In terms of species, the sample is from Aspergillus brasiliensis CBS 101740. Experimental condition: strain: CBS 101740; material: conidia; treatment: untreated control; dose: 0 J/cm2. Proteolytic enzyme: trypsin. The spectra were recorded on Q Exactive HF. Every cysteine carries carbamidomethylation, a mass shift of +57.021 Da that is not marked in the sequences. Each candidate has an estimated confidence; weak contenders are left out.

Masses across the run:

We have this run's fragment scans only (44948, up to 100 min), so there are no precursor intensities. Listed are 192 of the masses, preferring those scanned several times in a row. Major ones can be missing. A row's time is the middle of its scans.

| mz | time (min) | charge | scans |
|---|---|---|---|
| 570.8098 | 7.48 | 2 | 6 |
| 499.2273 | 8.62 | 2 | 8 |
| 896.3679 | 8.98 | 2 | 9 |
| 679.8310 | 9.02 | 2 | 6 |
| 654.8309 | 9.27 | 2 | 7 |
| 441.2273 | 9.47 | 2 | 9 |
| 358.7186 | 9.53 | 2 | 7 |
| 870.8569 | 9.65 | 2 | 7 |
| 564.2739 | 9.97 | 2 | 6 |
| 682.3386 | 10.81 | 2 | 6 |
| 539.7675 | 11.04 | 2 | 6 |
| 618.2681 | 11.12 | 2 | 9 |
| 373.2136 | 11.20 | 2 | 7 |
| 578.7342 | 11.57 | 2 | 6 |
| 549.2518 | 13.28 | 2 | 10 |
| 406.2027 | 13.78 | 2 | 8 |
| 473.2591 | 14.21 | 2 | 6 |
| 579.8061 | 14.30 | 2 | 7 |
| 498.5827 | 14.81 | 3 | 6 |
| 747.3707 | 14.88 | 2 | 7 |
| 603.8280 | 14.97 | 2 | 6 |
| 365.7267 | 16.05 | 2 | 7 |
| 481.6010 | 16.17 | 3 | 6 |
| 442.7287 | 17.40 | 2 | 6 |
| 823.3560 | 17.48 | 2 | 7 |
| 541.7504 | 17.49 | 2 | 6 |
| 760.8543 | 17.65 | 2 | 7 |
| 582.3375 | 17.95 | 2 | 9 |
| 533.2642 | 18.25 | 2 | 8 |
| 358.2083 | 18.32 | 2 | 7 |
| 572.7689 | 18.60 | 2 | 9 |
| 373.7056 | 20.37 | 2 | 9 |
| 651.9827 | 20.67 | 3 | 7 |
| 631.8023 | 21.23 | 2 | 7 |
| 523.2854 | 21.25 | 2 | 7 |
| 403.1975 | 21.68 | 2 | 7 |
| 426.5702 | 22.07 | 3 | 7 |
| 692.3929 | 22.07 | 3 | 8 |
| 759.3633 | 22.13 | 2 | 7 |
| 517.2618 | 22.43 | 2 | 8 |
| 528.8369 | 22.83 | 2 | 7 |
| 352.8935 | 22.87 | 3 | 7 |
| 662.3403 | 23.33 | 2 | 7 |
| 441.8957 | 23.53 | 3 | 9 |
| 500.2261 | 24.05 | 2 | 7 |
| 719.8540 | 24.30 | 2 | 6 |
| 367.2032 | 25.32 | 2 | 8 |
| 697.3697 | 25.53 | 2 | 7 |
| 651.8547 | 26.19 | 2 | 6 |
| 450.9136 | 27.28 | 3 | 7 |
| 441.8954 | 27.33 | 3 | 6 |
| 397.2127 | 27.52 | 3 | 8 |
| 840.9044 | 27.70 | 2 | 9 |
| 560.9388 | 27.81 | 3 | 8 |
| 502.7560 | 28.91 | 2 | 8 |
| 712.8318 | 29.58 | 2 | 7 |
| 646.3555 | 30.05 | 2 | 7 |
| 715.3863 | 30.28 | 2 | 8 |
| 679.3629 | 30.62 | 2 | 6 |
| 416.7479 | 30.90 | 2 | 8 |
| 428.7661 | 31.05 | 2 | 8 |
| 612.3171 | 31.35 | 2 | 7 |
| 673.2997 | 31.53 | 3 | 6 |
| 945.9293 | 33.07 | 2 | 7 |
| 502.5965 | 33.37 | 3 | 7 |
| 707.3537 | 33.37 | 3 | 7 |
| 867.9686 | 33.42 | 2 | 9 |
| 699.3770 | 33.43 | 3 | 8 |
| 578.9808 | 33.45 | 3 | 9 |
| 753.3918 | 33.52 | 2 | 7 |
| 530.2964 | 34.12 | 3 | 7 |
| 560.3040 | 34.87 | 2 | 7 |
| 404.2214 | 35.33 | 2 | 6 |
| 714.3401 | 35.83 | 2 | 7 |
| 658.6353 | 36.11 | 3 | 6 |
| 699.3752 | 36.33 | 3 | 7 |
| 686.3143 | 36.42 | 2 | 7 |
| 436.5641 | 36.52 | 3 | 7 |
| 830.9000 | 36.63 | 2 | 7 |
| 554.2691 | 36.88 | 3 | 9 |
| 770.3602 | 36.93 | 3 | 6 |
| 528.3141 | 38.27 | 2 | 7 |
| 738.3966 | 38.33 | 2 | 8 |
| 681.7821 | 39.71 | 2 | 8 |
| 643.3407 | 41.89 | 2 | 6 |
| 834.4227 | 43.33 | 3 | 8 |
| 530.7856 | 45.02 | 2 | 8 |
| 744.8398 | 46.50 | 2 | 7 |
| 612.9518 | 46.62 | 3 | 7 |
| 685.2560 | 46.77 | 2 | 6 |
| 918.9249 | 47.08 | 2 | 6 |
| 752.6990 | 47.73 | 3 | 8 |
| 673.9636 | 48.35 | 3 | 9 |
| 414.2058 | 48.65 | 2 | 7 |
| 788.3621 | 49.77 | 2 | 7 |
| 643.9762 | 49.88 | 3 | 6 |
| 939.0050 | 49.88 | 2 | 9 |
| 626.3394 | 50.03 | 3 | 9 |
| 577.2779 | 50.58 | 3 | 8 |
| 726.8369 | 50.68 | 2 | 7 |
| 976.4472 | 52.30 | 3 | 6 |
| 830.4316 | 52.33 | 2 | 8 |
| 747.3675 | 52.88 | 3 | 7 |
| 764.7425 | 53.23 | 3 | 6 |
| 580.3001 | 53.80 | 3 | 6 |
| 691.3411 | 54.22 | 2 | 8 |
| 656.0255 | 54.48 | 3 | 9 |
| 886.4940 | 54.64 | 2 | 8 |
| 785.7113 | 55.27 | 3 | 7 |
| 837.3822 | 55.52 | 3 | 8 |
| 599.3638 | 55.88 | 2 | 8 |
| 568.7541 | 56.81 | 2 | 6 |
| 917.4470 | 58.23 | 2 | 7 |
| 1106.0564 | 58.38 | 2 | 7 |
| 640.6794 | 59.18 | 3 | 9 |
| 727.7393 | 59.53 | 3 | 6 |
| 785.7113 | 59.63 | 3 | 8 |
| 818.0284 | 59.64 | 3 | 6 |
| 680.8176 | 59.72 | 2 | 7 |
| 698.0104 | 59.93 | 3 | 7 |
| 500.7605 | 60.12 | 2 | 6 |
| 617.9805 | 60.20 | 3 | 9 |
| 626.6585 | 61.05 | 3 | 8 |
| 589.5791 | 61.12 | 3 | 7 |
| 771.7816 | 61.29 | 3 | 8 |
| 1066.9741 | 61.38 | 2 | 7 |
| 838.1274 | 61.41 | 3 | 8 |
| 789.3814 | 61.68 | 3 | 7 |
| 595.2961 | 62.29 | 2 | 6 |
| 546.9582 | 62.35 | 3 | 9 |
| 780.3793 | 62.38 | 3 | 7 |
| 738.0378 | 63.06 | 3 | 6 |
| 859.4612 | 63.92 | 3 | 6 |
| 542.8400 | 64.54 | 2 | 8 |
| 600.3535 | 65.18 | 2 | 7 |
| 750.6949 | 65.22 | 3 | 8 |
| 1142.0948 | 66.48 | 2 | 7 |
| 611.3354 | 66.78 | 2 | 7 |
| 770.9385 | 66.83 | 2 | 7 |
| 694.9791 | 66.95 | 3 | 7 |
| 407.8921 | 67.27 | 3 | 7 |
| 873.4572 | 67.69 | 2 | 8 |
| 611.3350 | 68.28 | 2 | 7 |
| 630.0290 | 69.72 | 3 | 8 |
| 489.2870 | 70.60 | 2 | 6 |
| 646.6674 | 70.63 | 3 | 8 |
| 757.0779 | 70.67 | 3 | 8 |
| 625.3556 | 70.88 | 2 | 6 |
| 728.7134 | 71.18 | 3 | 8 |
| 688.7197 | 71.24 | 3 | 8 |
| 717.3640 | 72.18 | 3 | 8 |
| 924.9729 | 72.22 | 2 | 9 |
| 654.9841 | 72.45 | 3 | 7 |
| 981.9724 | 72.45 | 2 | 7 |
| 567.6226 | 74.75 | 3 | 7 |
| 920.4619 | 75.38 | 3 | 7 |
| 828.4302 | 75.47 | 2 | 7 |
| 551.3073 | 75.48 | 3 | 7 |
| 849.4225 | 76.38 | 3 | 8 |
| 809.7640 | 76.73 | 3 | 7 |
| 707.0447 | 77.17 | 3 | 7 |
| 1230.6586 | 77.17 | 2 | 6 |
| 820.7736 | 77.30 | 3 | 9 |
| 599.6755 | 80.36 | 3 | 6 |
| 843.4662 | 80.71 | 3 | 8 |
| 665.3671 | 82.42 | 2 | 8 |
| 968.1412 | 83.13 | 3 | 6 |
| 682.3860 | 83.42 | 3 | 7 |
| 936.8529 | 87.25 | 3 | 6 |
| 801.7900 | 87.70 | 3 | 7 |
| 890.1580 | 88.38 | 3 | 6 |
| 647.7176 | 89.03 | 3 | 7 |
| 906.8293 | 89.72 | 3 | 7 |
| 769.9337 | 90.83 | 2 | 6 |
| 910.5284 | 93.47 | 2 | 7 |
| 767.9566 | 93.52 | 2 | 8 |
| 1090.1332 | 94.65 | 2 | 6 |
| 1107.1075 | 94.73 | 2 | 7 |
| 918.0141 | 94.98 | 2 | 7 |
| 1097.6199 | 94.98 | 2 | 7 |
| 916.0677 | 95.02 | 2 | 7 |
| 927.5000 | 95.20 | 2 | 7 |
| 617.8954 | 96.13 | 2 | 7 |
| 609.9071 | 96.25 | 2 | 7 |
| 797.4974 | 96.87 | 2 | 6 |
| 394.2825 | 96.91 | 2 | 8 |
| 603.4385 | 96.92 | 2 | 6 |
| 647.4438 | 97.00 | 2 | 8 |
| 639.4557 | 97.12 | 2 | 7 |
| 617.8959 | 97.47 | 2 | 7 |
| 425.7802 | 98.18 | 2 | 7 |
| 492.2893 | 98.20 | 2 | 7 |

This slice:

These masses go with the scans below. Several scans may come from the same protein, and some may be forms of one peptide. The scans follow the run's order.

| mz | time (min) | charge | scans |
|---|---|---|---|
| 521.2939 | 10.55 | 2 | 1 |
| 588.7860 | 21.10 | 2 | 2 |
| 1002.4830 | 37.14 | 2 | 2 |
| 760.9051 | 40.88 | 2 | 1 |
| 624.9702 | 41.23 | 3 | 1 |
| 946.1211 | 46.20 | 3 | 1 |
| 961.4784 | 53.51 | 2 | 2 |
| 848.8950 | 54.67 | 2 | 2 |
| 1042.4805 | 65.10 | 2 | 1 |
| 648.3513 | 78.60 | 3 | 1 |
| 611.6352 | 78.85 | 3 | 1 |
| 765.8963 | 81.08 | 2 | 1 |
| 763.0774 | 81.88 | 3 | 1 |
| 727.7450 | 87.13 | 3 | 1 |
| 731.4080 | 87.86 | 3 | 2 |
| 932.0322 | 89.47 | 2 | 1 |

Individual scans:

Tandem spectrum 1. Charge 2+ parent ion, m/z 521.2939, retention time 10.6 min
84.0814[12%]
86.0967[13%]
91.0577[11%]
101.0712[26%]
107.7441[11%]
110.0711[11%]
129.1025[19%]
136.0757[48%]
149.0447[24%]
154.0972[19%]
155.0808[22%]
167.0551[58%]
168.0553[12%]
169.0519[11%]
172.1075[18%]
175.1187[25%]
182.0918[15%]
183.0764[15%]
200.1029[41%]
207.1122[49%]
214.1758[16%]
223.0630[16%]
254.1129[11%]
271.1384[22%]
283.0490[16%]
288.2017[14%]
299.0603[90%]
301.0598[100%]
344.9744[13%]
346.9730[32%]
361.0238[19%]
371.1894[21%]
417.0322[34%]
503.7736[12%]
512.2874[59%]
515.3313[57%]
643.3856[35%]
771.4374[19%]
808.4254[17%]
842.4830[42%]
Assignment: QAAQQGAVIR (confidence 0.99)
Ions assigned: p-18^2 = 512.2874, y5 = 515.3313, y8 = 842.4830, b2 = 200.1029, y6 = 643.3856, a1 = 101.0712, y1 = 175.1187, b3 = 271.1384, y7 = 771.4374, a2 = 172.1075, b2-17 = 183.0764, b2-18 = 182.0918, y2 = 288.2017, imm(L/I) = 86.0967, b3-17 = 254.1129

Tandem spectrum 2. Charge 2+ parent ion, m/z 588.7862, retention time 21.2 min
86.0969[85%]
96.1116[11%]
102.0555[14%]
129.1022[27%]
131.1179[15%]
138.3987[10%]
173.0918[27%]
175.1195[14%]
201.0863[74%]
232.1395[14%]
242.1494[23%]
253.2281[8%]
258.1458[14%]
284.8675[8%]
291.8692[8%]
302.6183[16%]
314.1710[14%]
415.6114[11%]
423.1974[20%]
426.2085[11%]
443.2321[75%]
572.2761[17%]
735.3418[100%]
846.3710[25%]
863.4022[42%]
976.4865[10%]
Assignment: AEIQYEPNGR (confidence 0.99)
Ions assigned: y6 = 735.3418, imm(L/I) = 86.0969, y4 = 443.2321, b2 = 201.0863, y7 = 863.4022, a2 = 173.0918, y7-17 = 846.3710, int. IQ = 242.1494, y7-18^2 = 423.1974, y5 = 572.2761, y1 = 175.1195, b3 = 314.1710, imm(E) = 102.0555, y2 = 232.1395, y4-17 = 426.2085, y8 = 976.4865

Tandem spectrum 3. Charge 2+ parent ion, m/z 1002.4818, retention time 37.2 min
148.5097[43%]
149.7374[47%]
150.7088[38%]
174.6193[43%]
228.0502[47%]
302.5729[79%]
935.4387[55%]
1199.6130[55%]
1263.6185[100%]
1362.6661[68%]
Assignment: EQAQNAVNTLSNQNLM(+15.99)GR (confidence 0.60)
Ions assigned: y11 = 1263.6185, y12 = 1362.6661, y11-64 = 1199.6130, y8 = 935.4387

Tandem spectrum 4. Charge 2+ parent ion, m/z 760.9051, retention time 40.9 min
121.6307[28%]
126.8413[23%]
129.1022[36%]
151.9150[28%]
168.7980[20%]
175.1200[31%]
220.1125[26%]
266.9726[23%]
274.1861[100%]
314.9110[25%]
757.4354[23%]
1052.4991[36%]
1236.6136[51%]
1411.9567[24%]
Assignment: KGVAINFVTSDDVR (confidence 0.90)
Ions assigned: y2 = 274.1861, y11 = 1236.6136, y9 = 1052.4991, y1 = 175.1200

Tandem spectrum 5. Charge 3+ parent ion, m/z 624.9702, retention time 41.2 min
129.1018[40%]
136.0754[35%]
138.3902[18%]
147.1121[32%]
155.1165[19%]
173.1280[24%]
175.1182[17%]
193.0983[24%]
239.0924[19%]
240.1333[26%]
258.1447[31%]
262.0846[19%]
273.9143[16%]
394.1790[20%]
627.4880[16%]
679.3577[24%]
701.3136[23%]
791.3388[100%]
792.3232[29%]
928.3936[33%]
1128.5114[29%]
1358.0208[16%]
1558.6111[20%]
Assignment: IGSLTCLSIHPNADSCK (confidence 0.90)
Ions assigned: y7 = 791.3388, y1-18 = 129.1018, y8 = 928.3936, y1 = 147.1121, b3 = 258.1447, y10 = 1128.5114, b3-18 = 240.1333, y12^2 = 701.3136, y3 = 394.1790, int. TC = 262.0846

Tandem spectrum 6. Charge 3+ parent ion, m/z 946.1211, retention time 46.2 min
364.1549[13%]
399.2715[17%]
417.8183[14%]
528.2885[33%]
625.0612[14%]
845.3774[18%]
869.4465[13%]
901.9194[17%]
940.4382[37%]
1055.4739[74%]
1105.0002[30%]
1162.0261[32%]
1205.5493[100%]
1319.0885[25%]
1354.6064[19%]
Assignment: KANISNVCFLSSAGCDLAERDQQPR (confidence 0.90)
Ions assigned: y21^2 = 1205.5493, y18^2 = 1055.4739, p-17^3 = 940.4382, y4 = 528.2885, y20^2 = 1162.0261, y19^2 = 1105.0002, y23^2 = 1319.0885, y24^2 = 1354.6064, y15^2 = 845.3774, y16^2 = 901.9194, b8-18 = 869.4465

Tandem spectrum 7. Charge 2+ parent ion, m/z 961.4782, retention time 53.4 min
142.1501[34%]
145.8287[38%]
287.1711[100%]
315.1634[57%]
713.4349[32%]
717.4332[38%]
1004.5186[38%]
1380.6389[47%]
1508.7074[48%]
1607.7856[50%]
Assignment: GTGVVQFDNAETAETAIAK (confidence 0.60)
Ions assigned: a4 = 287.1711, b4 = 315.1634, y15 = 1607.7856, y14 = 1508.7074, y13 = 1380.6389, y10 = 1004.5186

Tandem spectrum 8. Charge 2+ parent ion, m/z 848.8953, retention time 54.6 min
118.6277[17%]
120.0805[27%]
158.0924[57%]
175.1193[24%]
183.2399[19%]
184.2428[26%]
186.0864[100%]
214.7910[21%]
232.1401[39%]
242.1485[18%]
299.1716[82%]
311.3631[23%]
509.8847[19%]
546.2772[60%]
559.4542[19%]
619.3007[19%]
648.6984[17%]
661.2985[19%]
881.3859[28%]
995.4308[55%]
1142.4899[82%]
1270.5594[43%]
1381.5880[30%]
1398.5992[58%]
Assignment: NAIQQFNGYDWQGR (confidence 0.99)
Ions assigned: b2 = 186.0864, y9 = 1142.4899, b3 = 299.1716, y4 = 546.2772, y11 = 1398.5992, a2 = 158.0924, y8 = 995.4308, y10 = 1270.5594, y2 = 232.1401, y11-17 = 1381.5880, y7 = 881.3859, imm(F) = 120.0805, y1 = 175.1193, y5 = 661.2985, int. IQ = 242.1485

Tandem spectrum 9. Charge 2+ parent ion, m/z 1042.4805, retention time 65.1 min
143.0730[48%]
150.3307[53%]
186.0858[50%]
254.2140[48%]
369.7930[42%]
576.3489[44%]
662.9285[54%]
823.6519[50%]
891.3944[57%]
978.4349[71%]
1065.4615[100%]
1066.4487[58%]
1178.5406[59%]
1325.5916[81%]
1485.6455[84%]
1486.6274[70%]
Assignment: ANISNVCFLSSAGCDLAER (confidence 0.90)
Ions assigned: y10 = 1065.4615, y13 = 1485.6455, y12 = 1325.5916, y9 = 978.4349, y11 = 1178.5406, y8 = 891.3944, b2 = 186.0858

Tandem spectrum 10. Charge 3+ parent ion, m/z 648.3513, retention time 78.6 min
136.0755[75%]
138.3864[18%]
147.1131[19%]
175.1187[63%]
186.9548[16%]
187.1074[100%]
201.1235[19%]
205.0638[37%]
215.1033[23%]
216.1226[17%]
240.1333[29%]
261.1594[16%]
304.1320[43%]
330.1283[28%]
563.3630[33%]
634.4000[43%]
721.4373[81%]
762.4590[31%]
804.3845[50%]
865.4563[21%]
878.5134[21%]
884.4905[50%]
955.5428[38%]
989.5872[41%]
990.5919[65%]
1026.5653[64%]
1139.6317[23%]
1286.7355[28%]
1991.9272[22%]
Assignment: DVDAQKFIAAYSAFLKR (confidence 0.99)
Ions assigned: a2 = 187.1074, y6 = 721.4373, imm(Y) = 136.0755, y9 = 1026.5653, y1 = 175.1187, y7 = 884.4905, b7 = 804.3845, y5 = 634.4000, y8 = 955.5428, y4 = 563.3630, y11 = 1286.7355, b3 = 330.1283, b2 = 215.1033, int. FI = 261.1594

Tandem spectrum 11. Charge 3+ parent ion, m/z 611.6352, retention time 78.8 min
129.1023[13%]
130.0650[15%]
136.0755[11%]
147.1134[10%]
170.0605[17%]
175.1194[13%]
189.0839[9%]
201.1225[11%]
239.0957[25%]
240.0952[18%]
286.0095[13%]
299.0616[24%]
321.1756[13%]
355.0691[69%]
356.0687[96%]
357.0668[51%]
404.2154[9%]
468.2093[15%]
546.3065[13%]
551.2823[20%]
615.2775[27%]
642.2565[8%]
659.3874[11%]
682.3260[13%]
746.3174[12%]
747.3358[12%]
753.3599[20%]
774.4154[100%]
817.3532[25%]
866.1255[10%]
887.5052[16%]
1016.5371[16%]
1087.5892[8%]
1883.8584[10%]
Assignment: LREFIDLEAMFM(+15.99)SSK (confidence 0.99)
Ions assigned: b6 = 774.4154, y5 = 615.2775, y7 = 817.3532, y7-64 = 753.3599, y5-64 = 551.2823, b8 = 1016.5371, b7 = 887.5052, y4 = 468.2093, y3 = 321.1756, b4 = 546.3065, y1-18 = 129.1023, y6-64 = 682.3260, y6 = 746.3174, b5 = 659.3874, y1 = 147.1134, y4-64 = 404.2154, b9 = 1087.5892

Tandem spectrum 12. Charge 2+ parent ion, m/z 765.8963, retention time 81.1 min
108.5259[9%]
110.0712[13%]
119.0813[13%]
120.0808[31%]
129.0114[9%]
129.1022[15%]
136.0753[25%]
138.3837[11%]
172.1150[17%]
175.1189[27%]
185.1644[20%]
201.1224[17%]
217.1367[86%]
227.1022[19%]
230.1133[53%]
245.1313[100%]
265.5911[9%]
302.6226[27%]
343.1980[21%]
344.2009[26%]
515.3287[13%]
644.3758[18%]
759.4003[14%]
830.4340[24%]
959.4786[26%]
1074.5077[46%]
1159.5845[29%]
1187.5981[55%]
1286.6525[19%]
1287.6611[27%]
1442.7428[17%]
Assignment: MLVLDEADELLNR (confidence 0.99)
Ions assigned: b2 = 245.1313, a2 = 217.1367, y10 = 1187.5981, y9 = 1074.5077, y1 = 175.1189, y11 iso1 = 1287.6611, b3 = 344.2009, y8 = 959.4786, y7 = 830.4340, y11 = 1286.6525, y5 = 644.3758, y6 = 759.4003, y4 = 515.3287

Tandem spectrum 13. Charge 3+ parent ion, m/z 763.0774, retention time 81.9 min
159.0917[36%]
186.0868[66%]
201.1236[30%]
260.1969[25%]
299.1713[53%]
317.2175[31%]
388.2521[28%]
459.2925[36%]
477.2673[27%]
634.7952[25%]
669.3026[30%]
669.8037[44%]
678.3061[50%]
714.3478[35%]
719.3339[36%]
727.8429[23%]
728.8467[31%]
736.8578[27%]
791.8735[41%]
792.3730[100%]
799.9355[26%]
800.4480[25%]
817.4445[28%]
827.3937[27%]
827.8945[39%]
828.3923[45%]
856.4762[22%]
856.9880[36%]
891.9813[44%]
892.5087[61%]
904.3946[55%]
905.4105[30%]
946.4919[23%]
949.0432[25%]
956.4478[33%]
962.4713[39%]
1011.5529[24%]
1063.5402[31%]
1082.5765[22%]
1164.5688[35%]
Assignment: GQLIVLTGPMLTTGDELATAASK (confidence 0.90)
Ions assigned: b2 = 186.0868, b3 = 299.1713, y10 = 962.4713, y12 = 1164.5688, y11 = 1063.5402, y5 = 477.2673

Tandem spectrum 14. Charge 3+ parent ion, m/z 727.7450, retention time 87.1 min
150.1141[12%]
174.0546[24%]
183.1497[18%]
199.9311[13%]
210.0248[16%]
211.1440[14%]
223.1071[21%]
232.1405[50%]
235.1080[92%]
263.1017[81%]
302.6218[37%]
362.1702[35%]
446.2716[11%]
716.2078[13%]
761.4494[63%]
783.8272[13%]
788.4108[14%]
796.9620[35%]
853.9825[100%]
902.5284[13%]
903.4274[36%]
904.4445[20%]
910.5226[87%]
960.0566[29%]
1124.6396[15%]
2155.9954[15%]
Assignment: DFVLNAGALRPLLNLINDGR (confidence 0.90)
Ions assigned: y16^2 = 853.9825, a2 = 235.1080, y17^2 = 910.5226, b2 = 263.1017, y14^2 = 761.4494, y2 = 232.1405, b3 = 362.1702, y15^2 = 796.9620, y18^2 = 960.0566, int. PL-28 = 183.1497, y10 = 1124.6396, int. PL = 211.1440

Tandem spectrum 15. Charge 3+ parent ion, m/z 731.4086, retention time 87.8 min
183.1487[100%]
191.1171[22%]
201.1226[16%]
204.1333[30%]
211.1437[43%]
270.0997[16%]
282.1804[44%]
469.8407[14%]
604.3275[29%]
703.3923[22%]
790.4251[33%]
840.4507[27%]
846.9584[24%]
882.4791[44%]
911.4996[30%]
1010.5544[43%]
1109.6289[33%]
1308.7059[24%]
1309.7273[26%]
Assignment: FAPIALGDVAQVVAHVLTGEGK (confidence 0.99)
Ions assigned: int. PI-28 = 183.1487, int. API = 282.1804, y18^2 = 882.4791, y10 = 1010.5544, int. PI = 211.1437, y16^2 = 790.4251, y11 = 1109.6289, y9 = 911.4996, y2 = 204.1333, y6 = 604.3275, y8 = 840.4507, y17^2 = 846.9584, y13 = 1308.7059, y7 = 703.3923, a2 = 191.1171

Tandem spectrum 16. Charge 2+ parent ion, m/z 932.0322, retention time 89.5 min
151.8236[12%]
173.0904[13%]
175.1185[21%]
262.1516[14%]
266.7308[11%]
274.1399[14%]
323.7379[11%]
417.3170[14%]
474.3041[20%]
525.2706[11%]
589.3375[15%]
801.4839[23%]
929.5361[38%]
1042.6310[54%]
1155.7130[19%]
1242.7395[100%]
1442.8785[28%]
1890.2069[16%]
Assignment: TATFSISILQVIDTVVR (confidence 0.99)
Ions assigned: y11 = 1242.7395, y9 = 1042.6310, y8 = 929.5361, y13 = 1442.8785, y7 = 801.4839, y1 = 175.1185, y4 = 474.3041, y10 = 1155.7130, y5 = 589.3375, b3 = 274.1399, b2 = 173.0904

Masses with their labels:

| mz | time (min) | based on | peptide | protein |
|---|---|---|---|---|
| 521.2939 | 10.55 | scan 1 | QAAQQGAVIR | RRM domain-containing protein (A0A1L9UNF0) |
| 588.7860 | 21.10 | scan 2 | AEIQYEPNGR | RRM domain-containing protein (A0A1L9UNF0) |
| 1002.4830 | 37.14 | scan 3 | EQAQNAVNTLSNQNLM(+15.99)GR (uncertain) | RRM domain-containing protein (A0A1L9UNF0), if the peptide is right |
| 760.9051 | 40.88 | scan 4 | KGVAINFVTSDDVR | ATP-dependent RNA helicase FAL1 (A0A1L9UW26) |
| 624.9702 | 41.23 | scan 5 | IGSLTCLSIHPNADSCK | NmrA-like domain-containing protein (A0A1L9UF33) |
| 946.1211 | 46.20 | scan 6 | KANISNVCFLSSAGCDLAERDQQPR | NmrA-like domain-containing protein (A0A1L9UF33) |
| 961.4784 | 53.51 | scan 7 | GTGVVQFDNAETAETAIAK (uncertain) | RRM domain-containing protein (A0A1L9UNF0), if the peptide is right |
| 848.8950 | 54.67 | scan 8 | NAIQQFNGYDWQGR | RRM domain-containing protein (A0A1L9UNF0) |
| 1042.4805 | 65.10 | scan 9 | ANISNVCFLSSAGCDLAER | NmrA-like domain-containing protein (A0A1L9UF33) |
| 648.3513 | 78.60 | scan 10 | DVDAQKFIAAYSAFLKR | 40S ribosomal protein S19 (A0A1L9UFX8) |
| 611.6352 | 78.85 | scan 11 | LREFIDLEAMFM(+15.99)SSK | NmrA-like domain-containing protein (A0A1L9UF33) |
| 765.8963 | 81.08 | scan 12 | MLVLDEADELLNR | ATP-dependent RNA helicase FAL1 (A0A1L9UW26) |
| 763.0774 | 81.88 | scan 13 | GQLIVLTGPMLTTGDELATAASK | NmrA-like domain-containing protein (A0A1L9UF33) |
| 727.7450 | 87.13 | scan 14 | DFVLNAGALRPLLNLINDGR | Importin subunit alpha (A0A1L9U5E8) |
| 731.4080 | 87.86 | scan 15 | FAPIALGDVAQVVAHVLTGEGK | NmrA-like domain-containing protein (A0A1L9UF33) |
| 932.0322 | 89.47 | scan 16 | TATFSISILQVIDTVVR | ATP-dependent RNA helicase FAL1 (A0A1L9UW26) |

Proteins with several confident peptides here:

- Scans 1, 2 and 8: 3 peptides of RRM domain-containing protein (ASPBRDRAFT_121603, A0A1L9UNF0). These scans cover residues 244-253, 280-293 and 413-422 of its 487 residues. Scans 3 and 7 may belong here too.
- Scans 4, 12 and 16: 3 peptides of ATP-dependent RNA helicase FAL1 (ASPBRDRAFT_71910, A0A1L9UW26). These scans cover residues 76-92, 170-182 and 361-374 of its 399 residues.
- Scans 5, 6, 9, 11, 13 and 15: 6 peptides of NmrA-like domain-containing protein (ASPBRDRAFT_208055, A0A1L9UF33). These scans cover residues 32-48, 103-142, 188-209 and 218-240 of its 327 residues.